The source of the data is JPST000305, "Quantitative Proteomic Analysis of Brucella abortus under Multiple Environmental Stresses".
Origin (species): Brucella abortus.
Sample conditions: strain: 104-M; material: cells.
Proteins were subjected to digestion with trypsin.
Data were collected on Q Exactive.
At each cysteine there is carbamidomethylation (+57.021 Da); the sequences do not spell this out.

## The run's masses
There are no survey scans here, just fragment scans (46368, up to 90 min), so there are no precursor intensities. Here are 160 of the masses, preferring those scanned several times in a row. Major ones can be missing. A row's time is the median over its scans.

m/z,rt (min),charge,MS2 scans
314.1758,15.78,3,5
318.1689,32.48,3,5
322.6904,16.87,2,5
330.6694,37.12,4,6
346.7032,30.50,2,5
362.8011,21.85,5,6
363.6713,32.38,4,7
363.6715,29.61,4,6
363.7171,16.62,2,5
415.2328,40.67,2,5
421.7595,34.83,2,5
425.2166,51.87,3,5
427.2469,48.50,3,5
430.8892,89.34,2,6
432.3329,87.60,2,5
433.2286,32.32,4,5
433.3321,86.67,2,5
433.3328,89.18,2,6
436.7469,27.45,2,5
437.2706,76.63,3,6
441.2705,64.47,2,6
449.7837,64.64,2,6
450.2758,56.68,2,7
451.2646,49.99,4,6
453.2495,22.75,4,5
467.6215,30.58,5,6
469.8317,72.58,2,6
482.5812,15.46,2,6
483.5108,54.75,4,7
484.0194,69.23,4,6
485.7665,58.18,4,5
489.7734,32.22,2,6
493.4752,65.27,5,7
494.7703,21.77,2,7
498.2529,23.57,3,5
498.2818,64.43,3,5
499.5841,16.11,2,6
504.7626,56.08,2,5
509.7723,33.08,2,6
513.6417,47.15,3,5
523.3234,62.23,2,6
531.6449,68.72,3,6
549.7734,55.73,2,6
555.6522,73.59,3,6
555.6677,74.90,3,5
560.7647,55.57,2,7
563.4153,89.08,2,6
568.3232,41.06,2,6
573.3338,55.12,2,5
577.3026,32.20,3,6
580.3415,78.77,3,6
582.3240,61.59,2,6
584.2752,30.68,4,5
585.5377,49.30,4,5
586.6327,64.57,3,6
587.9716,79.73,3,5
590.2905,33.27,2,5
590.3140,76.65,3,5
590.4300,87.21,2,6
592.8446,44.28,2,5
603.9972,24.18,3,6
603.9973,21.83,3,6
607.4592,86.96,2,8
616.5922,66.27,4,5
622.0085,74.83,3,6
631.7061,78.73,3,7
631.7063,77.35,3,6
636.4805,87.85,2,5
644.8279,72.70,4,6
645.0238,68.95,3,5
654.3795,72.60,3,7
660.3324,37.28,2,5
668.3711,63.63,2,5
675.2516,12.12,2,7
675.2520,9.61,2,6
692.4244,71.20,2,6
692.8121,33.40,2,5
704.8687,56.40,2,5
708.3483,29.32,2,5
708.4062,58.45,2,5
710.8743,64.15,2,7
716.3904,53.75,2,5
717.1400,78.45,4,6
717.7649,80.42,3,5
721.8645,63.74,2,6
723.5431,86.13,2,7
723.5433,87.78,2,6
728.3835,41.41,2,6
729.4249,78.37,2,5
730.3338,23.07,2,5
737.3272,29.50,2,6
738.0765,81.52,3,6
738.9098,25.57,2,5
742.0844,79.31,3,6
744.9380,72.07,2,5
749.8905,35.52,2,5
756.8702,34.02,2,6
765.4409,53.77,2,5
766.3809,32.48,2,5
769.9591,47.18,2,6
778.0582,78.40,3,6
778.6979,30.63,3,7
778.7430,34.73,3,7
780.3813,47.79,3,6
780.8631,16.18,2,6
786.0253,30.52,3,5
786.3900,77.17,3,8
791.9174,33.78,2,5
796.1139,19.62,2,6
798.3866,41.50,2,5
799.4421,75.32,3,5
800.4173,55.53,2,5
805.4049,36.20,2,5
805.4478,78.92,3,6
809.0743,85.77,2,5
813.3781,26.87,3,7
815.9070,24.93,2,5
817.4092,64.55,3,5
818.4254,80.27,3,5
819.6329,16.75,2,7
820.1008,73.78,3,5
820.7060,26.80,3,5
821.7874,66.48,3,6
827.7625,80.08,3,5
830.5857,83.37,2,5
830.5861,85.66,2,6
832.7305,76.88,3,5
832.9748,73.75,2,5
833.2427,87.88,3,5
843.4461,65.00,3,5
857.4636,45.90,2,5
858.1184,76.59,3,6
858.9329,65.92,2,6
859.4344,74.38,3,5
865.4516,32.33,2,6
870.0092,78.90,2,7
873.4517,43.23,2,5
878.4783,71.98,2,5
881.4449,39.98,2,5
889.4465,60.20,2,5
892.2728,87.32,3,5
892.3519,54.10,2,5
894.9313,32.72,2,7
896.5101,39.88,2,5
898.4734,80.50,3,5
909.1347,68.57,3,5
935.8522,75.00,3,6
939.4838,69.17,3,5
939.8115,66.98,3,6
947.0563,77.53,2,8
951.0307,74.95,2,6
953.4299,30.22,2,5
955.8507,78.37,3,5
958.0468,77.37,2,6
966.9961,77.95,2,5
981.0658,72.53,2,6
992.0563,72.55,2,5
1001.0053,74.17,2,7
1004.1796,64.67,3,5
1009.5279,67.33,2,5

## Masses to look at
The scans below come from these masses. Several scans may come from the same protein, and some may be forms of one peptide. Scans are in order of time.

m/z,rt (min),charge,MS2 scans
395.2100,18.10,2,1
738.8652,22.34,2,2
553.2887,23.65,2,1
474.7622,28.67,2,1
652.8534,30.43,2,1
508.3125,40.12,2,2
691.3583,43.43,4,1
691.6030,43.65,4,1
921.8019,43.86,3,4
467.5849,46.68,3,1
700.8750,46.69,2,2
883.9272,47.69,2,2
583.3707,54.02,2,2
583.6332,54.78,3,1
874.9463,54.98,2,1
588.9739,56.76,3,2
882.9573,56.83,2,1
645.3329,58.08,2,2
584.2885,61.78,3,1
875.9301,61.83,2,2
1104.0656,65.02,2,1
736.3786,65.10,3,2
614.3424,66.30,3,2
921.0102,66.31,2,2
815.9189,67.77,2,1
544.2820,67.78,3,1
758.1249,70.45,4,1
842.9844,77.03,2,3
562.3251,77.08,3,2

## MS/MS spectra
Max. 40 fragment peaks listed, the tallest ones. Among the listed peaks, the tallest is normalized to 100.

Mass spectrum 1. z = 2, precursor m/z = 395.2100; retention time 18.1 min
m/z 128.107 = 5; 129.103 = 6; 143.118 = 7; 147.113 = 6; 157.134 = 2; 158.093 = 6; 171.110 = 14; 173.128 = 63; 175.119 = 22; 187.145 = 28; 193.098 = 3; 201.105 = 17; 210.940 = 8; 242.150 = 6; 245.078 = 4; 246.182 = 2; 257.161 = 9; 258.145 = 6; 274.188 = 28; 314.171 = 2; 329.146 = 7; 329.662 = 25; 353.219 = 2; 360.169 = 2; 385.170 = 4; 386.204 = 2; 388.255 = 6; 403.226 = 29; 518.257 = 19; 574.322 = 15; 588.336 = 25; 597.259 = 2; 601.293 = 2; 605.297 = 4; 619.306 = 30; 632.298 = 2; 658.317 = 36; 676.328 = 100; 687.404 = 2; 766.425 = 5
Peak annotations:
* 175.119 = y1+
* 274.188 = y2+
* 403.226 = y3+
* 518.257 = y4+
* 619.306 = y5+
* 676.328 = y6+
* 171.110 = b2+
* 158.093 = y1-NH3+
* 257.161 = y2-NH3+
* 601.293 = y5-H2O+
* 658.317 = y6-H2O+
* 329.662 = y6-H2O++
* 143.118 = a2+
* 386.204 = p-H2O++
* 245.078 = DE internal
Top hit: LGTDEVR, probability 0.99
Protein: Translation initiation factor IF-2 (infB, Q57AA0)

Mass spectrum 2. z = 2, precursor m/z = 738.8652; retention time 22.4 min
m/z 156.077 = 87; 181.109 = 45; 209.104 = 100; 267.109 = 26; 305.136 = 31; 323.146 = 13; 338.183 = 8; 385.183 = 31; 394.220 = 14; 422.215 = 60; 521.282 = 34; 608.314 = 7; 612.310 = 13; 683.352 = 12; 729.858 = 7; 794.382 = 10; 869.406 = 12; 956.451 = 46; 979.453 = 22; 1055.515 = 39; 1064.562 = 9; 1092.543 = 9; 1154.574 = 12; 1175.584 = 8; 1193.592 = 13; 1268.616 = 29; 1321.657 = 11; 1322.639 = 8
Peak annotations:
* 156.077 = y1+
* 385.183 = y3+
* 612.310 = y6+
* 683.352 = y7+
* 869.406 = y9+
* 956.451 = y10+
* 1055.515 = y11+
* 1154.574 = y12+
* 1268.616 = y13+
* 209.104 = b2+
* 323.146 = b3+
* 422.215 = b4+
* 521.282 = b5+
* 608.314 = b6+
* 794.382 = b8+
* 979.453 = b11+
* 1092.543 = b12+
* 1193.592 = b13+
* 1321.657 = b14+
* 267.109 = y2-NH3+
* 1322.639 = y14-NH3+
* 305.136 = b3-H2O+
* 1175.584 = b13-H2O+
* 181.109 = a2+
* 394.220 = a4+
* 729.858 = p-H2O++
Top hit: HANVVSGEAGGITQH, probability 0.99
Protein: Translation initiation factor IF-2 (infB, Q57AA0)

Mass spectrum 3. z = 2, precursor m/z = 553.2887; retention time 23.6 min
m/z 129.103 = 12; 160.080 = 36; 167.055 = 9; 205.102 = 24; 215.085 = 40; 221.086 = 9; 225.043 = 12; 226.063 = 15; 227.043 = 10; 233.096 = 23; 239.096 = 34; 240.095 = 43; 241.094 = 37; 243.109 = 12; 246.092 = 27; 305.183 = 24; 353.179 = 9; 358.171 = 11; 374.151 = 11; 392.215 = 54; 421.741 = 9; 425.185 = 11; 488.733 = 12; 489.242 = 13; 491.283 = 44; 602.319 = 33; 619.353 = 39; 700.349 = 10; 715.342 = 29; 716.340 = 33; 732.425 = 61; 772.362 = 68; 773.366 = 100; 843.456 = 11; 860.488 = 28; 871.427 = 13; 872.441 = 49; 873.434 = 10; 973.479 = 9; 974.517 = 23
Peak annotations:
* 305.183 = y3+
* 392.215 = y4+
* 491.283 = y5+
* 732.425 = y7+
* 860.488 = y8+
* 246.092 = b2+
* 374.151 = b3+
* 129.103 = y1-H2O+
* 602.319 = y6-NH3+
* 843.456 = y8-NH3+
* 421.741 = y8-H2O++
Top hit: MNQLQVSGTK, probability 0.99
Protein: Translation initiation factor IF-2 (infB, Q57AA0)

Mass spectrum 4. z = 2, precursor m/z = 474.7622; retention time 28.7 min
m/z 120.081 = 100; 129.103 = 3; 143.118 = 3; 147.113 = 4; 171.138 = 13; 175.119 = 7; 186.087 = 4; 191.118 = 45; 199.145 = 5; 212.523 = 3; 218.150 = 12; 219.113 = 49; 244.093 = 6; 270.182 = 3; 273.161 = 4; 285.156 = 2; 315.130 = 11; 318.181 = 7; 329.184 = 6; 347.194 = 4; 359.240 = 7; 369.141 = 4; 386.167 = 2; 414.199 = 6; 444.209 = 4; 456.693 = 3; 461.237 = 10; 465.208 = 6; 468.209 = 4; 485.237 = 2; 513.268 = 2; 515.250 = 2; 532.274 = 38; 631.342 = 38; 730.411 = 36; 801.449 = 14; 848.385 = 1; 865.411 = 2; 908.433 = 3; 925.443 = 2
Peak annotations:
* 147.113 = y1+
* 218.150 = y2+
* 347.194 = y3+
* 461.237 = y4+
* 532.274 = y5+
* 631.342 = y6+
* 730.411 = y7+
* 801.449 = y8+
* 219.113 = b2+
* 318.181 = b3+
* 129.103 = y1-H2O+
* 329.184 = y3-H2O+
* 444.209 = y4-NH3+
* 515.250 = y5-NH3+
* 191.118 = a2+
* 186.087 = AN internal
* 199.145 = VV internal
* 244.093 = NE internal
* 270.182 = AVV internal
* 285.156 = VAN internal
* 315.130 = ANE internal
* 386.167 = ANEA internal
* 414.199 = VANE internal
* 120.081 = imm. F
Top hit: FAVVANEAK, probability 0.99
Protein: Translation initiation factor IF-2 (infB, Q57AA0)

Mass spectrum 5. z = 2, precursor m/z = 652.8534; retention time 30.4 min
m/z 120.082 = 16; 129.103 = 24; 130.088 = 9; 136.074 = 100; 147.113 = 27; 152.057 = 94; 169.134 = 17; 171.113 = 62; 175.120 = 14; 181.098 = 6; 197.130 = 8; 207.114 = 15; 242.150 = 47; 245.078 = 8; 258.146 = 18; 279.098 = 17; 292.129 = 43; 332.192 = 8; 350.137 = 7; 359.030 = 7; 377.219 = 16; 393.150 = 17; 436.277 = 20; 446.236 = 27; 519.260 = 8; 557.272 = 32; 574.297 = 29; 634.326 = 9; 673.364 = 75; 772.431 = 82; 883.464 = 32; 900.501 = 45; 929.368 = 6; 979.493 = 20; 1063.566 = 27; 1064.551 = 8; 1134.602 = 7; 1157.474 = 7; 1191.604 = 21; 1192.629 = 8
Peak annotations:
* 147.113 = y1+
* 332.192 = y3+
* 446.236 = y4+
* 574.297 = y5+
* 673.364 = y6+
* 772.431 = y7+
* 900.501 = y8+
* 1063.566 = y9+
* 1134.602 = y10+
* 1191.604 = y11+
* 171.113 = b2+
* 242.150 = b3+
* 129.103 = y1-H2O+
* 130.088 = y1-NH3+
* 258.146 = y2-NH3+
* 557.272 = y5-NH3+
* 883.464 = y8-NH3+
* 292.129 = YQ internal
* 136.074 = imm. Y
Top hit: IGAYQVVQNGQK, probability 0.99
Protein: Translation initiation factor IF-2 (infB, Q57AA0)

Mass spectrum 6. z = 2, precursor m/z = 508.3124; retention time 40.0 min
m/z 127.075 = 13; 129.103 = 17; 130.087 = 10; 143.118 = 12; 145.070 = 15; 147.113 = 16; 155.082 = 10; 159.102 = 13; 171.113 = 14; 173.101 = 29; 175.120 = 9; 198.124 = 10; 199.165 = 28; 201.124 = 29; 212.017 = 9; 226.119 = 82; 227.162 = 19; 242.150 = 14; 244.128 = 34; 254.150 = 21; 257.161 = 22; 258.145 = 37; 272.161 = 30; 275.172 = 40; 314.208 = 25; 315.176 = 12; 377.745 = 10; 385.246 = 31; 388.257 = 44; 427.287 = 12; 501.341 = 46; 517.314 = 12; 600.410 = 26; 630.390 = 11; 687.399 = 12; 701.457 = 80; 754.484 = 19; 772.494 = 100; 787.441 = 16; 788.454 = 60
Peak annotations:
* 147.113 = y1+
* 275.172 = y2+
* 388.257 = y3+
* 501.341 = y4+
* 600.410 = y5+
* 701.457 = y6+
* 772.494 = y7+
* 244.128 = b3+
* 129.103 = y1-H2O+
* 130.087 = y1-NH3+
* 257.161 = y2-H2O+
* 258.145 = y2-NH3+
* 754.484 = y7-H2O+
* 377.745 = y7-H2O++
* 226.119 = b3-H2O+
* 143.118 = VA-CO internal
* 171.113 = VA internal
* 201.124 = TV internal
* 242.150 = IQ internal
* 254.150 = VAT-H2O internal
* 272.161 = VAT internal
* 314.208 = TVL internal
* 385.246 = ATVL internal
Top hit: GSVATVLIQK, probability 0.99
Protein: Translation initiation factor IF-2 (infB, Q57AA0)

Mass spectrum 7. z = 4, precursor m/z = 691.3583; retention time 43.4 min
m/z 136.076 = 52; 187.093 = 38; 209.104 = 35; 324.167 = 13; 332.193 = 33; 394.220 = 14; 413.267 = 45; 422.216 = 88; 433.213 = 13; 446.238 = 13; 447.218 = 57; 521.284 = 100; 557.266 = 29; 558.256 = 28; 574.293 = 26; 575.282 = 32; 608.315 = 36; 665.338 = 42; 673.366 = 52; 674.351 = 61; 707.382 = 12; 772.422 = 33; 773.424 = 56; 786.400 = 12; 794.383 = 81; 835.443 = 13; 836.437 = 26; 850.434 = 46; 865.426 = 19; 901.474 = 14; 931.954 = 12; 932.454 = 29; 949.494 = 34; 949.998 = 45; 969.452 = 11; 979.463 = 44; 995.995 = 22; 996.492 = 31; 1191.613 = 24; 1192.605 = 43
Compared with scan 2, this peptide measures about 1285.69 Da heavier. Recurring here: scan 2's b2+, b4+, b5+, b6+, b8+ and b11+.
Peak annotations:
* 332.193 = y3+
* 446.238 = y4+
* 574.293 = y5+
* 673.366 = y6+
* 772.422 = y7+
* 1191.613 = y11+
* 949.494 = y18++
* 209.104 = b2+
* 422.216 = b4+
* 521.284 = b5+
* 608.315 = b6+
* 665.338 = b7+
* 794.383 = b8+
* 865.426 = b9+
* 433.213 = b9++
* 979.463 = b11+
* 786.400 = b16++
* 850.434 = b18++
* 931.954 = b19++
* 995.995 = b20++
* 557.266 = y5-NH3+
* 324.167 = b7-H2O++
* 394.220 = a4+
* 136.076 = imm. Y
* 949.998 = y18++ M+1
* 996.492 = b20++ M+1
Top hit: HANVVSGEAGGITQHIGAYQVVQNGQK, probability 0.99
Protein: Translation initiation factor IF-2 (infB, Q57AA0)

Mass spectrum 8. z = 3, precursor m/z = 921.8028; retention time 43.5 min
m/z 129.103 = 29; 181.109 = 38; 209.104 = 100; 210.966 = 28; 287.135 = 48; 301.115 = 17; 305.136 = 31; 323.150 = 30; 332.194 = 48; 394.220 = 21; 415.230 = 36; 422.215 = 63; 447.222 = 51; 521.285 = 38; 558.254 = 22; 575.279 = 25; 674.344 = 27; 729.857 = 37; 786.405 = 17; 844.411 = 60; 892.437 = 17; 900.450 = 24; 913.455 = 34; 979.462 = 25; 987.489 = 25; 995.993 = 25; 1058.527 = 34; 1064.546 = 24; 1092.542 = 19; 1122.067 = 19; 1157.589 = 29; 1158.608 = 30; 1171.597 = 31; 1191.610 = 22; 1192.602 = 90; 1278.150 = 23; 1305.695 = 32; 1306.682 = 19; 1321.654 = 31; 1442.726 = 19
Compared with scan 7, this peptide measures about 0.98 Da heavier. Shared peaks include that scan's b2+, b4+, b5+, b11+, b16++, b20++ and y3+. Moved by the same mass: that scan's y4+ to 447.222, y5+ to 575.279, y6+ to 674.344, y11+ to 1192.602.
Peak annotations:
* 332.194 = y3+
* 447.222 = y4+
* 575.279 = y5+
* 674.344 = y6+
* 1064.546 = y9+
* 1192.602 = y11+
* 1305.695 = y12+
* 1442.726 = y13+
* 1122.067 = y22++
* 1171.597 = y23++
* 1278.150 = y25++
* 209.104 = b2+
* 323.150 = b3+
* 422.215 = b4+
* 521.285 = b5+
* 979.462 = b11+
* 1092.542 = b12+
* 1321.654 = b14+
* 729.857 = b15++
* 786.405 = b16++
* 995.993 = b20++
* 129.103 = y1-H2O+
* 558.254 = y5-NH3+
* 305.136 = b3-H2O+
* 987.489 = b20-NH3++
* 181.109 = a2+
* 394.220 = a4+
* 301.115 = QN[Deamidated]G internal
Top hit: HANVVSGEAGGITQHIGAYQVVQN[Deamidated]GQK, probability 0.99
Protein: Translation initiation factor IF-2 (infB, Q57AA0)

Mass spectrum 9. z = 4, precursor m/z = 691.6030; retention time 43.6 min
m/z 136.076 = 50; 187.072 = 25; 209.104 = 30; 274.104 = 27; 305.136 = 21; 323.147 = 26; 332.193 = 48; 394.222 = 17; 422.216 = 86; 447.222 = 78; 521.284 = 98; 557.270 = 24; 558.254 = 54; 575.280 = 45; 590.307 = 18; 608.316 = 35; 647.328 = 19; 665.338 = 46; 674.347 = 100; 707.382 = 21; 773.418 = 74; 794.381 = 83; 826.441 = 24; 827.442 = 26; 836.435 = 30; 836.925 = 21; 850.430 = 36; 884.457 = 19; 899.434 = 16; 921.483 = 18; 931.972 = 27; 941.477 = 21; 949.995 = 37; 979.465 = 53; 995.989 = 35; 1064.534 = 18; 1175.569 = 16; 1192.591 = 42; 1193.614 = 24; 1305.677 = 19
Same neutral mass as scan 8, in a different charge state and at about the same time. The peaks in common include scan 8's b20++, y3+, y4+, y5+, y6+, y9+, y11+ and y12+.
Peak annotations:
* 332.193 = y3+
* 447.222 = y4+
* 575.280 = y5+
* 674.347 = y6+
* 773.418 = y7+
* 1064.534 = y9+
* 1192.591 = y11+
* 1305.677 = y12+
* 836.435 = y15++
* 921.483 = y17++
* 949.995 = y18++
* 209.104 = b2+
* 323.147 = b3+
* 422.216 = b4+
* 521.284 = b5+
* 608.316 = b6+
* 665.338 = b7+
* 794.381 = b8+
* 979.465 = b11+
* 850.430 = b18++
* 931.972 = b19++
* 995.989 = b20++
* 558.254 = y5-NH3+
* 884.457 = y8-NH3+
* 941.477 = y18-NH3++
* 305.136 = b3-H2O+
* 590.307 = b6-H2O+
* 647.328 = b7-H2O+
* 394.222 = a4+
* 187.072 = GE internal
* 274.104 = SGE internal
* 136.076 = imm. Y
Top hit: HANVVSGEAGGITQHIGAYQVVQN[Deamidated]GQK, probability 0.99
Protein: Translation initiation factor IF-2 (infB, Q57AA0)

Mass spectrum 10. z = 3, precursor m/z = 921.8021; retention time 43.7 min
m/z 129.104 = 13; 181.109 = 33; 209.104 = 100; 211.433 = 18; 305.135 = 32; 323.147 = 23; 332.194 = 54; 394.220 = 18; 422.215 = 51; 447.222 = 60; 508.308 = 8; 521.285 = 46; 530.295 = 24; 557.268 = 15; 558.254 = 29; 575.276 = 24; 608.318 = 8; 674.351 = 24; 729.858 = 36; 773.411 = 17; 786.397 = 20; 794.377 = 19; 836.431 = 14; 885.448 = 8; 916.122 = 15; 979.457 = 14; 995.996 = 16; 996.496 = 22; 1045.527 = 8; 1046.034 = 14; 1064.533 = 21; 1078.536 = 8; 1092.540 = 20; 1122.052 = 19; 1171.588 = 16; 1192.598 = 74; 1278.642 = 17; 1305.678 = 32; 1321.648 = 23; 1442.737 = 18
Same neutral mass as scan 9, at another charge and at about the same time. Recurring here: that scan's y4+, y5+, y6+, y7+, y9+, y11+, y12+ and y15++.
Peak annotations:
* 332.194 = y3+
* 447.222 = y4+
* 575.276 = y5+
* 674.351 = y6+
* 773.411 = y7+
* 1064.533 = y9+
* 1192.598 = y11+
* 1305.678 = y12+
* 1442.737 = y13+
* 836.431 = y15++
* 1078.536 = y21++
* 1122.052 = y22++
* 1171.588 = y23++
* 209.104 = b2+
* 323.147 = b3+
* 422.215 = b4+
* 521.285 = b5+
* 608.318 = b6+
* 794.377 = b8+
* 979.457 = b11+
* 1092.540 = b12+
* 1321.648 = b14+
* 729.858 = b15++
* 786.397 = b16++
* 995.996 = b20++
* 1045.527 = b21++
* 129.104 = y1-H2O+
* 558.254 = y5-NH3+
* 305.135 = b3-H2O+
* 181.109 = a2+
* 394.220 = a4+
* 916.122 = p-NH3+++
* 996.496 = b20++ M+1
* 1046.034 = b21++ M+1
Top hit: HANVVSGEAGGITQHIGAYQVVQN[Deamidated]GQK, probability 0.99
Protein: Translation initiation factor IF-2 (infB, Q57AA0)

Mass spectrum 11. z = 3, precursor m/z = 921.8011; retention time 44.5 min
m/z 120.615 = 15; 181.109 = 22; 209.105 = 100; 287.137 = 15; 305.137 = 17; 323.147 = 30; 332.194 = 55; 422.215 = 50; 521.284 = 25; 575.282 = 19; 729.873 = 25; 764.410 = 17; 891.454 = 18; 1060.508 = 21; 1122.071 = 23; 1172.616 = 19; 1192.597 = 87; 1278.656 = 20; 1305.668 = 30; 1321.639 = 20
Same neutral mass as scan 9, at another charge. The peaks in common include that scan's b2+, b3+, b4+, b5+, y3+, y5+, y11+ and y12+.
Peak annotations:
* 332.194 = y3+
* 575.282 = y5+
* 1192.597 = y11+
* 1305.668 = y12+
* 1122.071 = y22++
* 209.105 = b2+
* 323.147 = b3+
* 422.215 = b4+
* 521.284 = b5+
* 1321.639 = b14+
* 305.137 = b3-H2O+
* 181.109 = a2+
Top hit: HANVVSGEAGGITQHIGAYQVVQN[Deamidated]GQK, probability 0.90
Protein: Translation initiation factor IF-2 (infB, Q57AA0)

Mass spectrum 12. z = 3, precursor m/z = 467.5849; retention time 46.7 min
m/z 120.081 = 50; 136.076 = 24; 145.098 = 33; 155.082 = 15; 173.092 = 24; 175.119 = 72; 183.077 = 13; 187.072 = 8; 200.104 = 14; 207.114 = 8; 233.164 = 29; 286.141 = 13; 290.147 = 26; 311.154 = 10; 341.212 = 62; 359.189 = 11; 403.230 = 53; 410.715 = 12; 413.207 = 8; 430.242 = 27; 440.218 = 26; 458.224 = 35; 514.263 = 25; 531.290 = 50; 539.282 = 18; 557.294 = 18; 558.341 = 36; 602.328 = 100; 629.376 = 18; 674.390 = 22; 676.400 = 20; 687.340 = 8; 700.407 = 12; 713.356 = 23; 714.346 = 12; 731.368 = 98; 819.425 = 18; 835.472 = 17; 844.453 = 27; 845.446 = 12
Peak annotations:
* 175.119 = y1+
* 290.147 = y2+
* 403.230 = y3+
* 531.290 = y4+
* 602.328 = y5+
* 731.368 = y6+
* 844.453 = y7+
* 173.092 = b2+
* 458.224 = b5+
* 557.294 = b6+
* 514.263 = y4-NH3+
* 713.356 = y6-H2O+
* 714.346 = y6-NH3+
* 155.082 = b2-H2O+
* 440.218 = b5-H2O+
* 539.282 = b6-H2O+
* 145.098 = a2+
* 187.072 = EG internal
* 200.104 = AQ internal
* 286.141 = EGV internal
Top hit: TAEGVVIEAQLDR, probability 0.99
Protein: Translation initiation factor IF-2 (infB, Q57AA0)

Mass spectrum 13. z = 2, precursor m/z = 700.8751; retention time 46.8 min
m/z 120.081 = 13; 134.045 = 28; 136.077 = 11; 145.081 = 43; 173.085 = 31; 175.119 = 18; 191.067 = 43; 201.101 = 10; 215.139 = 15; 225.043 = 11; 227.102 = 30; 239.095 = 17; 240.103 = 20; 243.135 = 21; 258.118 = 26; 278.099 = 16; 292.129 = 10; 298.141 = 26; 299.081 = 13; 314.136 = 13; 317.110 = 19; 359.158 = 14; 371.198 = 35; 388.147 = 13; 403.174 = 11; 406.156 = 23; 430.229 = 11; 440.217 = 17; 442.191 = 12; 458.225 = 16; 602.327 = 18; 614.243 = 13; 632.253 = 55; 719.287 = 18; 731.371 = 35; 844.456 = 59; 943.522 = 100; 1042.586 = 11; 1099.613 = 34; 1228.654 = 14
The same neutral mass as scan 12, at another charge and at about the same time. The peaks in common include that scan's b5+, y1+, y5+, y6+ and y7+.
Peak annotations:
* 175.119 = y1+
* 602.327 = y5+
* 731.371 = y6+
* 844.456 = y7+
* 943.522 = y8+
* 1042.586 = y9+
* 1099.613 = y10+
* 1228.654 = y11+
* 359.158 = b4+
* 458.225 = b5+
* 440.217 = b5-H2O+
* 430.229 = a5+
Top hit: TAEGVVIEAQLDR, probability 0.99
Protein: Translation initiation factor IF-2 (infB, Q57AA0)
Looks chimeric with: LEQYFSPEAGSGD [z=2] - y1+ 134.045, y2+ 191.067, b2+ 243.135, y3+ 278.099, y5+ 406.156, y7+ 632.253, y8+ 719.287

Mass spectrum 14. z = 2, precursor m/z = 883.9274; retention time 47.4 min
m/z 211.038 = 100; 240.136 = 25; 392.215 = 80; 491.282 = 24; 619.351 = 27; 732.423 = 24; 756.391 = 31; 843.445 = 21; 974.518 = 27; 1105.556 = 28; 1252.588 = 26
Compared with scan 3, this peptide measures about 661.28 Da heavier. The peaks in common include scan 3's y4+, y5+ and y7+.
Peak annotations:
* 392.215 = y4+
* 491.282 = y5+
* 619.351 = y6+
* 732.423 = y7+
* 974.518 = y9+
* 1105.556 = y10+
* 1252.588 = y11+
* 843.445 = y8-NH3+
* 240.136 = b3-H2O+
Top hit: GSLEQM[Oxidation]MNQLQVSGTK, probability 0.80 or GSLEQMM[Oxidation]NQLQVSGTK, probability 0.10
The site of the modification is ambiguous.
Protein: Translation initiation factor IF-2 (infB, Q57AA0)

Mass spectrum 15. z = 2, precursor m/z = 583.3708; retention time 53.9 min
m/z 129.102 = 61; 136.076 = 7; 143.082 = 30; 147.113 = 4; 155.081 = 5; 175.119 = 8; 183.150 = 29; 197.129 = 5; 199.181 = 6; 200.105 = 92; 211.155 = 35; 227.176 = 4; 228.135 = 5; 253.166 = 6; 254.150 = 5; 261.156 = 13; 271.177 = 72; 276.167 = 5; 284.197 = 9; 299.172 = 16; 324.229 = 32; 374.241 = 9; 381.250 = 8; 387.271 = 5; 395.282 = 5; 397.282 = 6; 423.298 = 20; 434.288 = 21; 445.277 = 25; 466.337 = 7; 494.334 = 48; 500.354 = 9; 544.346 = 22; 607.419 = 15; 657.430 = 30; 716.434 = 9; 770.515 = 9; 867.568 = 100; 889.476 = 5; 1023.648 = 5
Peak annotations:
* 147.113 = y1+
* 261.156 = y2+
* 374.241 = y3+
* 445.277 = y4+
* 544.346 = y5+
* 657.430 = y6+
* 770.515 = y7+
* 867.568 = y8+
* 434.288 = y8++
* 1023.648 = y10+
* 143.082 = b2+
* 200.105 = b3+
* 299.172 = b4+
* 129.102 = y1-H2O+
* 271.177 = a4+
* 197.129 = VP internal
* 199.181 = II-CO internal
* 227.176 = II internal
* 228.135 = IN internal
* 254.150 = GVP internal
* 284.197 = IVA internal
* 324.229 = PII internal
* 397.282 = IIVA internal
* 423.298 = VPII internal
* 494.334 = PIIVA internal
* 607.419 = PIIVAI internal
Top hit: AAGVPIIVAINK, probability 0.99
Protein: Translation initiation factor IF-2 (infB, Q57AA0)

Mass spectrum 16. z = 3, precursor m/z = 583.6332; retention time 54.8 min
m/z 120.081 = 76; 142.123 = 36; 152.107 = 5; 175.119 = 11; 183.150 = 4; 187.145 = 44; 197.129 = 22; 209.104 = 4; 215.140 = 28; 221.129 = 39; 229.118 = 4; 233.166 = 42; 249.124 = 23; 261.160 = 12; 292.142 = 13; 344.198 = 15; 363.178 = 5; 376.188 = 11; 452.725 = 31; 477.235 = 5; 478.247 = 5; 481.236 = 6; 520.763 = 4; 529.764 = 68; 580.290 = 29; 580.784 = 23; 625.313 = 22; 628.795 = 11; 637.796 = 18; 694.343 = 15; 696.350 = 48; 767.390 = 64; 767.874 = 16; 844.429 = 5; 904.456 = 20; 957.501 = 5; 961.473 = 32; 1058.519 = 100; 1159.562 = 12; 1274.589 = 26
Peak annotations:
* 175.119 = y1+
* 478.247 = y4+
* 625.313 = y5+
* 696.350 = y6+
* 767.390 = y7+
* 904.456 = y8+
* 452.725 = y8++
* 961.473 = y9+
* 481.236 = y9++
* 1058.519 = y10+
* 529.764 = y10++
* 1159.562 = y11+
* 580.290 = y11++
* 1274.589 = y12+
* 637.796 = y12++
* 694.343 = y13++
* 767.874 = y14++
* 215.140 = b2+
* 520.763 = y10-H2O++
* 628.795 = y12-H2O++
* 197.129 = b2-H2O+
* 344.198 = b3-H2O+
* 187.145 = a2+
* 209.104 = HA internal
* 221.129 = TF-CO internal
* 229.118 = ID internal
* 233.166 = FI-CO internal
* 249.124 = TF internal
* 261.160 = FI internal
* 292.142 = PGH internal
* 363.178 = PGHA internal
* 376.188 = FID internal
* 477.235 = TFID internal
* 120.081 = imm. F
Top hit: ITFIDTPGHAAFTAMR, probability 0.99
Protein: Translation initiation factor IF-2 (infB, Q57AA0)

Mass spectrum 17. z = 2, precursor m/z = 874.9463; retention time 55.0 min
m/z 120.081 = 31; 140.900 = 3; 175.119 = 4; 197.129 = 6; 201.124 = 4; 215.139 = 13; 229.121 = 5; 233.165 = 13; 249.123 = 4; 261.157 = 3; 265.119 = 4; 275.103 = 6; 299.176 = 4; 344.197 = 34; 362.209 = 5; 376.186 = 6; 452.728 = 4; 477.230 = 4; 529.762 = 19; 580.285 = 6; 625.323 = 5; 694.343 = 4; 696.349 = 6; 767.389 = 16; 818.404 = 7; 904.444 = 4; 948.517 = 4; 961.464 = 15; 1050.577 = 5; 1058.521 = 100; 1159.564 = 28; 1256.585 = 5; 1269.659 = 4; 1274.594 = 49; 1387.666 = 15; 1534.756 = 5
Same neutral mass as scan 16, in a different charge state and at about the same time. Shared peaks include scan 16's y8++, y9+, y10+, y10++, y11+, y11++, y12+ and y13++.
Peak annotations:
* 175.119 = y1+
* 625.323 = y5+
* 696.349 = y6+
* 767.389 = y7+
* 904.444 = y8+
* 452.728 = y8++
* 961.464 = y9+
* 1058.521 = y10+
* 529.762 = y10++
* 1159.564 = y11+
* 580.285 = y11++
* 1274.594 = y12+
* 1387.666 = y13+
* 694.343 = y13++
* 1534.756 = y14+
* 818.404 = y15++
* 215.139 = b2+
* 362.209 = b3+
* 1256.585 = y12-H2O+
* 197.129 = b2-H2O+
* 344.197 = b3-H2O+
* 201.124 = ID-CO internal
* 229.121 = ID internal
* 233.165 = FI-CO internal
* 249.123 = TF internal
* 261.157 = FI internal
* 376.186 = FID internal
* 120.081 = imm. F
Top hit: ITFIDTPGHAAFTAMR, probability 0.99
Protein: Translation initiation factor IF-2 (infB, Q57AA0)

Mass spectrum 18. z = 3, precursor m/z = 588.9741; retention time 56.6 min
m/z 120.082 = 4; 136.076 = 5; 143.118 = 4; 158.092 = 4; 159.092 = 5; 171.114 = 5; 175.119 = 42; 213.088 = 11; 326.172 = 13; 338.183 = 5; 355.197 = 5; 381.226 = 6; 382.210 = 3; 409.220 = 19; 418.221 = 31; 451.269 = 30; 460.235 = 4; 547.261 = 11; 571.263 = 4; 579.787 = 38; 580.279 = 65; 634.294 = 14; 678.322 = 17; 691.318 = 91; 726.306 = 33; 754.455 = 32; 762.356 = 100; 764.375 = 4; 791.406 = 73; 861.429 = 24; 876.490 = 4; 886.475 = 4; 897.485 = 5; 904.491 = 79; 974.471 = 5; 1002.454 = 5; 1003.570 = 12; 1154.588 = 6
Peak annotations:
* 175.119 = y1+
* 418.221 = y3+
* 547.261 = y4+
* 634.294 = y5+
* 691.318 = y6+
* 762.356 = y7+
* 861.429 = y8+
* 409.220 = b4+
* 678.322 = b7+
* 791.406 = b8+
* 904.491 = b9+
* 158.092 = y1-NH3+
* 886.475 = b9-H2O+
* 381.226 = a4+
* 876.490 = a9+
* 143.118 = VA-CO internal
* 171.114 = VA internal
* 159.092 = imm. W
Top hit: GTLHPGDILVAGSEWGR, probability 0.99
Protein: Translation initiation factor IF-2 (infB, Q57AA0)

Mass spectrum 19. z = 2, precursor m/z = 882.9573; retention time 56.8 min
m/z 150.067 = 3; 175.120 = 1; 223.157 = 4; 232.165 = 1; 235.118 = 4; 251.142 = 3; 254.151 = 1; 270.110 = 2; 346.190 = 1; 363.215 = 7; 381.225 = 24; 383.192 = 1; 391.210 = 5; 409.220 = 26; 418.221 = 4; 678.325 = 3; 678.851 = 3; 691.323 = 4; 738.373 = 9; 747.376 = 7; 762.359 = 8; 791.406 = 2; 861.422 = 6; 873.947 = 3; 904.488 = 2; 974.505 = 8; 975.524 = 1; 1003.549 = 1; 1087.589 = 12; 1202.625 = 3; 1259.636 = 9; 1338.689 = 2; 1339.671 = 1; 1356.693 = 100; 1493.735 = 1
Same neutral mass as scan 18, in a different charge state and at about the same time. Shared peaks include that scan's b7+, b8+, b9+, y1+, y3+, y6+, y7+ and y8+.
Peak annotations:
* 175.120 = y1+
* 418.221 = y3+
* 691.323 = y6+
* 762.359 = y7+
* 861.422 = y8+
* 974.505 = y9+
* 1087.589 = y10+
* 1202.625 = y11+
* 1259.636 = y12+
* 1356.693 = y13+
* 678.851 = y13++
* 1493.735 = y14+
* 747.376 = y14++
* 409.220 = b4+
* 678.325 = b7+
* 791.406 = b8+
* 904.488 = b9+
* 1003.549 = b10+
* 1338.689 = y13-H2O+
* 1339.671 = y13-NH3+
* 738.373 = y14-H2O++
* 254.151 = b3-H2O+
* 391.210 = b4-H2O+
* 381.225 = a4+
* 873.947 = p-H2O++
* 235.118 = HP internal
* 270.110 = PGD internal
* 383.192 = PGDI internal
Top hit: GTLHPGDILVAGSEWGR, probability 0.99
Protein: Translation initiation factor IF-2 (infB, Q57AA0)

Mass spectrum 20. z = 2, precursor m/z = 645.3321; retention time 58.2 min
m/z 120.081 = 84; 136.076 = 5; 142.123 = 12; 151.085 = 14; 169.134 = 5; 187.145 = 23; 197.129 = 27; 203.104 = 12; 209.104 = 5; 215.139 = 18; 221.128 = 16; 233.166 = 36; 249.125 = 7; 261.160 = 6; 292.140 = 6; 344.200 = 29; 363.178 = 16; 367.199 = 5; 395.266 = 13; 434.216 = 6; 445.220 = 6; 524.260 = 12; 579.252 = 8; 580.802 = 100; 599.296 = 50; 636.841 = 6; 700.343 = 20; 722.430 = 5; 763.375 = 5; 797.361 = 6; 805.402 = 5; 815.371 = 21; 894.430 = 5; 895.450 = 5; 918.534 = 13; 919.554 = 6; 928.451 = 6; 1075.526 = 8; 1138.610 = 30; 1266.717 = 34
Compared with scan 16, this peptide measures about 459.23 Da lighter. Shared peaks include scan 16's b2+. Shifted by that mass: that scan's y8+ to 445.220 (y4+ here), y10+ to 599.296 (y6+ here), y11+ to 700.343 (y7+ here), y12+ to 815.371 (y8+ here).
Peak annotations:
* 445.220 = y4+
* 599.296 = y6+
* 700.343 = y7+
* 815.371 = y8+
* 928.451 = y9+
* 1075.526 = y10+
* 215.139 = b2+
* 797.361 = y8-H2O+
* 197.129 = b2-H2O+
* 344.200 = b3-H2O+
* 187.145 = a2+
* 209.104 = HA internal
* 221.128 = TF-CO internal
* 233.166 = FI-CO internal
* 249.125 = TF internal
* 261.160 = FI internal
* 292.140 = PGH internal
* 363.178 = PGHA internal
* 434.216 = PGHAA internal
* 120.081 = imm. F
Top hit: ITFIDTPGHAAF, probability 0.99
Protein: Translation initiation factor IF-2 (infB, Q57AA0)

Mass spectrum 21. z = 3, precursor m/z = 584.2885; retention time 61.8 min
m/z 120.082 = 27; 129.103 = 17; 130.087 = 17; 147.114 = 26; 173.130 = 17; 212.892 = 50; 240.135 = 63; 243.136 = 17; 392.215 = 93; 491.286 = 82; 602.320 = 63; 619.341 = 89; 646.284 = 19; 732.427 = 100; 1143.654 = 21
Relative to scan 3, the neutral mass is about 645.28 Da heavier. Shared peaks include that scan's y4+, y5+ and y7+.
Peak annotations:
* 147.114 = y1+
* 392.215 = y4+
* 491.286 = y5+
* 619.341 = y6+
* 732.427 = y7+
* 646.284 = b6+
* 129.103 = y1-H2O+
* 130.087 = y1-NH3+
* 602.320 = y6-NH3+
* 240.135 = b3-H2O+
* 243.136 = LE internal
Top hit: GSLEQMMNQLQVSGTK, probability 0.90
Protein: Translation initiation factor IF-2 (infB, Q57AA0)

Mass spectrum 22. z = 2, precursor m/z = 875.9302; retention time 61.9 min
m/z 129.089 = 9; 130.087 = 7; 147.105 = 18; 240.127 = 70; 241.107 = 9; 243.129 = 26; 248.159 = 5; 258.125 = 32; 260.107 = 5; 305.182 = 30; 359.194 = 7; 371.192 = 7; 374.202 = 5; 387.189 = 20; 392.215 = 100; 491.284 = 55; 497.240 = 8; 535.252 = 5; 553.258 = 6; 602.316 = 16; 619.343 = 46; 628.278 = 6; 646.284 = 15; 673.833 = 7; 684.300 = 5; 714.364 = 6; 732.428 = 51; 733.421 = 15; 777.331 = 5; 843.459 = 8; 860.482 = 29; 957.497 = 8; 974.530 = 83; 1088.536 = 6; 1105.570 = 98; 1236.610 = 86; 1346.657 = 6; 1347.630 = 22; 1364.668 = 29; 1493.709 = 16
The same neutral mass as scan 21, at another charge and at about the same time. The peaks in common include scan 21's b6+, y4+, y5+, y6+ and y7+.
Peak annotations:
* 248.159 = y2+
* 305.182 = y3+
* 392.215 = y4+
* 491.284 = y5+
* 619.343 = y6+
* 732.428 = y7+
* 860.482 = y8+
* 974.530 = y9+
* 1105.570 = y10+
* 1236.610 = y11+
* 1364.668 = y12+
* 1493.709 = y13+
* 387.189 = b4+
* 646.284 = b6+
* 777.331 = b7+
* 130.087 = y1-NH3+
* 374.202 = y4-H2O+
* 602.316 = y6-NH3+
* 843.459 = y8-NH3+
* 957.497 = y9-NH3+
* 1088.536 = y10-NH3+
* 1346.657 = y12-H2O+
* 1347.630 = y12-NH3+
* 673.833 = y12-H2O++
* 497.240 = b5-H2O+
* 628.278 = b6-H2O+
* 359.194 = a4+
* 260.107 = QM internal
* 371.192 = LEQ internal
Top hit: GSLEQMMNQLQVSGTK, probability 0.99
Protein: Translation initiation factor IF-2 (infB, Q57AA0)

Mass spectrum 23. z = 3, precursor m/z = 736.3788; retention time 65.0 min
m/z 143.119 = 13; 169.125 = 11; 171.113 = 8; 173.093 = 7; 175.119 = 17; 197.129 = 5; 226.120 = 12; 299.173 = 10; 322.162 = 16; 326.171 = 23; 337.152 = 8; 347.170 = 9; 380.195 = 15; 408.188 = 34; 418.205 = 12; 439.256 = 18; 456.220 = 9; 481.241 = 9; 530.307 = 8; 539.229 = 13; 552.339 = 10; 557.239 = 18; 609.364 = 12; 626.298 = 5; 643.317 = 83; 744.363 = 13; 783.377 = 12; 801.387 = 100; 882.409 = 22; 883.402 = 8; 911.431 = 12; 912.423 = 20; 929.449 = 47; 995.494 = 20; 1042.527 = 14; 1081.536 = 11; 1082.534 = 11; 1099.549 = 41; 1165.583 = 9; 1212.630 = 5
Peak annotations:
* 175.119 = y1+
* 347.170 = y3+
* 418.205 = y4+
* 643.317 = y6+
* 322.162 = y6++
* 744.363 = y7+
* 801.387 = y8+
* 929.449 = y9+
* 1042.527 = y10+
* 1099.549 = y11+
* 1212.630 = y12+
* 557.239 = b6+
* 882.409 = b9+
* 995.494 = b10+
* 1165.583 = b12+
* 626.298 = y6-NH3+
* 783.377 = y8-H2O+
* 911.431 = y9-H2O+
* 912.423 = y9-NH3+
* 456.220 = y9-H2O++
* 1081.536 = y11-H2O+
* 1082.534 = y11-NH3+
* 337.152 = b4-H2O+
* 408.188 = b5-H2O+
* 539.229 = b6-H2O+
* 173.093 = a2+
* 143.119 = LG-CO internal
* 171.113 = LG internal
* 197.129 = PV internal
* 226.120 = PQ internal
* 299.173 = GLQ internal
* 326.171 = PVE internal
* 439.256 = PVEI internal
* 552.339 = PVEIL internal
* 609.364 = PVEILG internal
Top hit: EAGPAMPVEILGLQGTPQAGDR, probability 0.99
Protein: Translation initiation factor IF-2 (infB, Q57AA0)

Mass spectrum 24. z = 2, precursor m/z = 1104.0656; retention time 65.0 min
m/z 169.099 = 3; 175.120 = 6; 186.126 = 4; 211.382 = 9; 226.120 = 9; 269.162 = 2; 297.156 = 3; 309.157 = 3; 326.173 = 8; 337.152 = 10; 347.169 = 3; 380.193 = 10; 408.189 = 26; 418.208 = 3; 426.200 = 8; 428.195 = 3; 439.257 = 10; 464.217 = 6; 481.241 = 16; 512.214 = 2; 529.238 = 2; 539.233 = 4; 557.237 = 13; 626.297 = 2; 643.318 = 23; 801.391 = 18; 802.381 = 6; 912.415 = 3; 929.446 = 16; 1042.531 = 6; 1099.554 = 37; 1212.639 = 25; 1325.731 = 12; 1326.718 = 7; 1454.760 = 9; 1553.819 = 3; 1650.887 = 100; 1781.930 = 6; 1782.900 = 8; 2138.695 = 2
Same neutral mass as scan 23, in a different charge state and at about the same time. The peaks in common include scan 23's y3+, y4+, y6+, y8+, y9+, y10+, y11+ and y12+.
Peak annotations:
* 175.120 = y1+
* 347.169 = y3+
* 418.208 = y4+
* 643.318 = y6+
* 801.391 = y8+
* 929.446 = y9+
* 1042.531 = y10+
* 1099.554 = y11+
* 1212.639 = y12+
* 1325.731 = y13+
* 1454.760 = y14+
* 1650.887 = y16+
* 1781.930 = y17+
* 426.200 = b5+
* 557.237 = b6+
* 529.238 = y5-NH3+
* 626.297 = y6-NH3+
* 912.415 = y9-NH3+
* 337.152 = b4-H2O+
* 408.189 = b5-H2O+
* 539.233 = b6-H2O+
* 169.099 = PA internal
* 226.120 = PQ internal
* 297.156 = PQA internal
* 326.173 = PVE internal
* 439.257 = PVEI internal
Top hit: EAGPAMPVEILGLQGTPQAGDR, probability 0.99
Protein: Translation initiation factor IF-2 (infB, Q57AA0)

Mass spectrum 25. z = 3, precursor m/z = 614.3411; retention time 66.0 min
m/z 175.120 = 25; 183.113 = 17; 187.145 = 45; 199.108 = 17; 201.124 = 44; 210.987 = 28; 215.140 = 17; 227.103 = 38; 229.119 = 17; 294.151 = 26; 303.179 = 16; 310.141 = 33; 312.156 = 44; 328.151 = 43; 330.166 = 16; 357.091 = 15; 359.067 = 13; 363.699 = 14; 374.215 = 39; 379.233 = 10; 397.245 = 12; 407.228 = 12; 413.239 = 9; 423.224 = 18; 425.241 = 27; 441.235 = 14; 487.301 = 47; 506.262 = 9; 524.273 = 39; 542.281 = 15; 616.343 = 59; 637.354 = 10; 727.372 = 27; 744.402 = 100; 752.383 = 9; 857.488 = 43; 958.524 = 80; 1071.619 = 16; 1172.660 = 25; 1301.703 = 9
Peak annotations:
* 175.120 = y1+
* 303.179 = y2+
* 374.215 = y3+
* 487.301 = y4+
* 616.343 = y5+
* 744.402 = y6+
* 857.488 = y7+
* 958.524 = y8+
* 1071.619 = y9+
* 1172.660 = y10+
* 1301.703 = y11+
* 229.119 = b2+
* 330.166 = b3+
* 727.372 = y6-NH3+
* 363.699 = y6-H2O++
* 312.156 = b3-H2O+
* 425.241 = b4-H2O+
* 752.383 = b7-H2O+
* 201.124 = a2+
* 187.145 = TI-CO internal
* 199.108 = PE-CO internal
* 215.140 = TI internal
* 227.103 = PE internal
* 310.141 = PET-H2O internal
* 328.151 = PET internal
* 441.235 = TIPE internal
* 542.281 = PETIT internal
Top hit: EVTIPETITLQELAQR, probability 0.99
Protein: Translation initiation factor IF-2 (infB, Q57AA0)

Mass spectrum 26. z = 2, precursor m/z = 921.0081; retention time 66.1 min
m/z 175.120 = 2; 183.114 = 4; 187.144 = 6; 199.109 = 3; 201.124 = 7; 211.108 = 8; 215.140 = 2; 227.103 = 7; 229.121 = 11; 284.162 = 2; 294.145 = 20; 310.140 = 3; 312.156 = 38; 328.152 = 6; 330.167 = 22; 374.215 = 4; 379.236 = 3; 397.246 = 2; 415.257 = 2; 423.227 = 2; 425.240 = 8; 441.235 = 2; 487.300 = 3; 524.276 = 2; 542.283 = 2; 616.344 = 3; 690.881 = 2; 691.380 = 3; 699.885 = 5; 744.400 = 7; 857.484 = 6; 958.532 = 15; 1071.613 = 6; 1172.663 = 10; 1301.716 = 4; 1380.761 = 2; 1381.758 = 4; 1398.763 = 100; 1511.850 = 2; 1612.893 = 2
The same neutral mass as scan 25, in a different charge state and at about the same time. The peaks in common include scan 25's y4+, y5+, y6+, y7+, y8+, y9+, y10+ and y11+.
Peak annotations:
* 175.120 = y1+
* 374.215 = y3+
* 487.300 = y4+
* 616.344 = y5+
* 744.400 = y6+
* 857.484 = y7+
* 958.532 = y8+
* 1071.613 = y9+
* 1172.663 = y10+
* 1301.716 = y11+
* 1398.763 = y12+
* 699.885 = y12++
* 1511.850 = y13+
* 1612.893 = y14+
* 229.121 = b2+
* 330.167 = b3+
* 1380.761 = y12-H2O+
* 690.881 = y12-H2O++
* 691.380 = y12-NH3++
* 211.108 = b2-H2O+
* 312.156 = b3-H2O+
* 425.240 = b4-H2O+
* 201.124 = a2+
* 187.144 = TI-CO internal
* 199.109 = PE-CO internal
* 215.140 = TI internal
* 227.103 = PE internal
* 310.140 = PET-H2O internal
* 328.152 = PET internal
* 441.235 = TIPE internal
* 542.283 = PETIT internal
* 1381.758 = y12-H2O+ M+1
Top hit: EVTIPETITLQELAQR, probability 0.99
Protein: Translation initiation factor IF-2 (infB, Q57AA0)

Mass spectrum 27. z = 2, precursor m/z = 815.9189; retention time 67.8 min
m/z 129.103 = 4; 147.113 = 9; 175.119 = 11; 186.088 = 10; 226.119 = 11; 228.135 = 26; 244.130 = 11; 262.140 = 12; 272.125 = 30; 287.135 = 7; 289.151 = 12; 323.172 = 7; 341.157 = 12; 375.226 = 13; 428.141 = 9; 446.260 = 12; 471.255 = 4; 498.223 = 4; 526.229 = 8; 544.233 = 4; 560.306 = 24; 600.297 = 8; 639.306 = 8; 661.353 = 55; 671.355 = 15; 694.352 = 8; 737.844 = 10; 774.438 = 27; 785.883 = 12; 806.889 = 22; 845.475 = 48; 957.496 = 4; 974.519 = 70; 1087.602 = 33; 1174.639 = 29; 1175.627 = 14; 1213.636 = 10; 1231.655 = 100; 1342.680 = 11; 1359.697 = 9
Peak annotations:
* 147.113 = y1+
* 262.140 = y2+
* 375.226 = y3+
* 446.260 = y4+
* 560.306 = y5+
* 661.353 = y6+
* 774.438 = y7+
* 845.475 = y8+
* 974.519 = y9+
* 1087.602 = y10+
* 1174.639 = y11+
* 1231.655 = y12+
* 272.125 = b3+
* 544.233 = b6+
* 129.103 = y1-H2O+
* 957.496 = y9-NH3+
* 1213.636 = y12-H2O+
* 1342.680 = y13-NH3+
* 671.355 = y13-H2O++
* 526.229 = b6-H2O+
* 639.306 = b7-H2O+
* 244.130 = a3+
* 186.088 = QG internal
* 228.135 = VQ internal
* 287.135 = TNA internal
Top hit: GDVQGSIEAITNALDK, probability 0.99
Protein: Translation initiation factor IF-2 (infB, Q57AA0)

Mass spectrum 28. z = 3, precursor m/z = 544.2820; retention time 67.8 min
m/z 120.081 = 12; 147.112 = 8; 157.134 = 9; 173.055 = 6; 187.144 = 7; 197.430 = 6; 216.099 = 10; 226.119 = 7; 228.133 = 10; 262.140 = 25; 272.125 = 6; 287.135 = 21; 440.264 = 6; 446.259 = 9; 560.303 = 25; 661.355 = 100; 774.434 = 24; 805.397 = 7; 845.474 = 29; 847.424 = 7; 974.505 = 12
Same neutral mass as scan 27, in a different charge state and at about the same time. Shared peaks include scan 27's y1+, y2+, y4+, y5+, y6+, y7+, y8+ and y9+.
Peak annotations:
* 147.112 = y1+
* 262.140 = y2+
* 446.259 = y4+
* 560.303 = y5+
* 661.355 = y6+
* 774.434 = y7+
* 845.474 = y8+
* 974.505 = y9+
* 173.055 = b2+
* 272.125 = b3+
* 216.099 = TN internal
* 228.133 = VQ internal
* 287.135 = TNA internal
Top hit: GDVQGSIEAITNALDK, probability 0.99
Protein: Translation initiation factor IF-2 (infB, Q57AA0)

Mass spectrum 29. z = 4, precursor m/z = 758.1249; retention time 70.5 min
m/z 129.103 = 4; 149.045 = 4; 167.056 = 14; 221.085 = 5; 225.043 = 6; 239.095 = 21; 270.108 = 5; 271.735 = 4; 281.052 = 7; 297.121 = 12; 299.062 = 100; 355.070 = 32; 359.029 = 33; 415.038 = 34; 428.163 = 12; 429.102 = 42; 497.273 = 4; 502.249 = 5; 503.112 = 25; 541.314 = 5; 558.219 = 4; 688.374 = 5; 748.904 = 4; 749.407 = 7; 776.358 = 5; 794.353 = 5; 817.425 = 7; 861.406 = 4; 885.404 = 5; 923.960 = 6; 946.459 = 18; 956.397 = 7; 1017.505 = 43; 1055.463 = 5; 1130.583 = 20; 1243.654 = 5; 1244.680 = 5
Peak annotations:
* 541.314 = y5+
* 688.374 = y6+
* 817.425 = y7+
* 946.459 = y8+
* 1017.505 = y9+
* 1130.583 = y10+
* 1243.654 = y11+
* 794.353 = b15++
* 129.103 = y1-H2O+
* 297.121 = b3-NH3+
* 428.163 = b4-NH3+
* 558.219 = b5-H2O+
* 956.397 = b9-NH3+
* 1055.463 = b10-NH3+
* 885.404 = b17-NH3++
* 270.108 = PGD internal
Top hit: QGQMMKPGDVIDADTAQLIAEEFGHTVK, probability 0.90
Protein: Translation initiation factor IF-2 (infB, Q57AA0)

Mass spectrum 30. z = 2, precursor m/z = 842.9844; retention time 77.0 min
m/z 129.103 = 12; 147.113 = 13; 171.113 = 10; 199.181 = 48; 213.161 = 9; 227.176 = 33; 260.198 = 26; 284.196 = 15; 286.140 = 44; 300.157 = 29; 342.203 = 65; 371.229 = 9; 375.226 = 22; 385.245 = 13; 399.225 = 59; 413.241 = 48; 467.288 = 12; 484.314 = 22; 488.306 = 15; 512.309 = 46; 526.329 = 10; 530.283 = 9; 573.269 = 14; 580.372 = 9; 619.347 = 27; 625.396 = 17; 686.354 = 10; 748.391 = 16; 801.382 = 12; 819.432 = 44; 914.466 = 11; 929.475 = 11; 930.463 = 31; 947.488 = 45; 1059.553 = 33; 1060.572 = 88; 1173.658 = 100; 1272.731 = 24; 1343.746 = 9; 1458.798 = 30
Peak annotations:
* 147.113 = y1+
* 260.198 = y2+
* 375.226 = y3+
* 488.306 = y4+
* 619.347 = y5+
* 748.391 = y6+
* 819.432 = y7+
* 947.488 = y8+
* 1060.572 = y9+
* 1173.658 = y10+
* 1272.731 = y11+
* 1458.798 = y13+
* 227.176 = b2+
* 342.203 = b3+
* 413.241 = b4+
* 512.309 = b5+
* 625.396 = b6+
* 129.103 = y1-H2O+
* 929.475 = y8-H2O+
* 930.463 = y8-NH3+
* 199.181 = a2+
* 385.245 = a4+
* 484.314 = a5+
* 171.113 = AV internal
* 213.161 = VL internal
* 284.196 = AVL internal
* 286.140 = DAV internal
* 300.157 = LDA internal
* 399.225 = LDAV internal
Top hit: LLDAVLLQAEMLDLK, probability 0.99
Protein: Translation initiation factor IF-2 (infB, Q57AA0)

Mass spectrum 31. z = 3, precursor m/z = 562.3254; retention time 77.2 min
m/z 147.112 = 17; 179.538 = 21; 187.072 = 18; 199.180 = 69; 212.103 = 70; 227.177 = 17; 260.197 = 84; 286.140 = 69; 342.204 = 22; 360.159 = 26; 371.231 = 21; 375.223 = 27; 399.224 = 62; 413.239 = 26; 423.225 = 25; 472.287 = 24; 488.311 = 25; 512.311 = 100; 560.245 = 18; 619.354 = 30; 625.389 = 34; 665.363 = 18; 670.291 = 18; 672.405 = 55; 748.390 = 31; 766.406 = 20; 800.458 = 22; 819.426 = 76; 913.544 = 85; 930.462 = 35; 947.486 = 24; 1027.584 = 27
Same neutral mass as scan 30, in a different charge state and at about the same time. Recurring here: scan 30's y1+, y2+, y3+, y4+, y5+, y6+, y7+ and y8+.
Peak annotations:
* 147.112 = y1+
* 260.197 = y2+
* 375.223 = y3+
* 488.311 = y4+
* 619.354 = y5+
* 748.390 = y6+
* 819.426 = y7+
* 947.486 = y8+
* 227.177 = b2+
* 342.204 = b3+
* 413.239 = b4+
* 512.311 = b5+
* 625.389 = b6+
* 930.462 = y8-NH3+
* 199.180 = a2+
* 187.072 = DA internal
* 286.140 = DAV internal
* 360.159 = MLD internal
* 399.224 = LDAV internal
Top hit: LLDAVLLQAEMLDLK, probability 0.99
Protein: Translation initiation factor IF-2 (infB, Q57AA0)

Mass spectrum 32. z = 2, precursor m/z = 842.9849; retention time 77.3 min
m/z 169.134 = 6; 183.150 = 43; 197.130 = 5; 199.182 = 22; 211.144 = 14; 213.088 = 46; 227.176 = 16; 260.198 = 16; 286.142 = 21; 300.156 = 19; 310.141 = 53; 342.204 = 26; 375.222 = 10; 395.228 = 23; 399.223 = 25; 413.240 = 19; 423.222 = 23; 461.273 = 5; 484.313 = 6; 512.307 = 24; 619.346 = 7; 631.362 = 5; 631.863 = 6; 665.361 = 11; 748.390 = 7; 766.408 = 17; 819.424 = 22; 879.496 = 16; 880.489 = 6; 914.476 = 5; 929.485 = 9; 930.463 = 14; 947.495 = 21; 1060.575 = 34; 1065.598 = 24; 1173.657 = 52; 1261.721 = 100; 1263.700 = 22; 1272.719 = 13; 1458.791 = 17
Same neutral mass as scan 31, in a different charge state and at about the same time. Shared peaks include scan 31's b4+, b5+, y2+, y3+, y5+, y6+, y7+ and y8+.
Peak annotations:
* 260.198 = y2+
* 375.222 = y3+
* 619.346 = y5+
* 748.390 = y6+
* 819.424 = y7+
* 947.495 = y8+
* 1060.575 = y9+
* 1173.657 = y10+
* 1272.719 = y11+
* 1458.791 = y13+
* 227.176 = b2+
* 342.204 = b3+
* 413.240 = b4+
* 512.307 = b5+
* 929.485 = y8-H2O+
* 930.463 = y8-NH3+
* 395.228 = b4-H2O+
* 199.182 = a2+
* 484.313 = a5+
* 286.142 = DAV internal
* 300.156 = LDA internal
* 399.223 = LDAV internal
Top hit: LLDAVLLQAEMLDLK, probability 0.99
Protein: Translation initiation factor IF-2 (infB, Q57AA0)

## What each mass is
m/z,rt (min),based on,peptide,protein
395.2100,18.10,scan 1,LGTDEVR,infB
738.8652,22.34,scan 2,HANVVSGEAGGITQH,infB
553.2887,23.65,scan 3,MNQLQVSGTK,infB
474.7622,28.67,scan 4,FAVVANEAK,infB
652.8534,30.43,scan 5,IGAYQVVQNGQK,infB
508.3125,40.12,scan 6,GSVATVLIQK,infB
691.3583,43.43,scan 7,HANVVSGEAGGITQHIGAYQVVQNGQK,infB
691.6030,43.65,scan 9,HANVVSGEAGGITQHIGAYQVVQN[Deamidated]GQK,infB
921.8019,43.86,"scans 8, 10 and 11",HANVVSGEAGGITQHIGAYQVVQN[Deamidated]GQK,infB
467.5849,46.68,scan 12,TAEGVVIEAQLDR,infB
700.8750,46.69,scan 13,TAEGVVIEAQLDR,infB
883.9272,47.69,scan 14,GSLEQM[Oxidation]MNQLQVSGTK (site uncertain),infB
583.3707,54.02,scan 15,AAGVPIIVAINK,infB
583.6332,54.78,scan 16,ITFIDTPGHAAFTAMR,infB
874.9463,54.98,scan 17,ITFIDTPGHAAFTAMR,infB
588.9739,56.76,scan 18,GTLHPGDILVAGSEWGR,infB
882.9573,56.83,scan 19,GTLHPGDILVAGSEWGR,infB
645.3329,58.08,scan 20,ITFIDTPGHAAF,infB
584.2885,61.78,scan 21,GSLEQMMNQLQVSGTK,infB
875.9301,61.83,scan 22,GSLEQMMNQLQVSGTK,infB
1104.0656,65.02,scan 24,EAGPAMPVEILGLQGTPQAGDR,infB
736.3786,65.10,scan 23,EAGPAMPVEILGLQGTPQAGDR,infB
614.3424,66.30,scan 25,EVTIPETITLQELAQR,infB
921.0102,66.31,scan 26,EVTIPETITLQELAQR,infB
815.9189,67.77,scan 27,GDVQGSIEAITNALDK,infB
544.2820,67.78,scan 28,GDVQGSIEAITNALDK,infB
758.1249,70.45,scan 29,QGQMMKPGDVIDADTAQLIAEEFGHTVK,infB
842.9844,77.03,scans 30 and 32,LLDAVLLQAEMLDLK,infB
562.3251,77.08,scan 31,LLDAVLLQAEMLDLK,infB

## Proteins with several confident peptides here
- Scans 1, 2, 3, 4, 5, 6, 7, 8, 9, 10, 11, 12, 13, 14, 15, 16, 17, 18, 19, 20, 21, 22, 23, 24, 25, 26, 27, 28, 29, 30, 31 and 32: 18 peptides of Translation initiation factor IF-2 (infB, Q57AA0). These scans cover residues 377-392, 407-434, 481-523, 556-567, 612-626, 632-644, 647-673, 687-717, 742-757 and 765-787 of its 959 residues.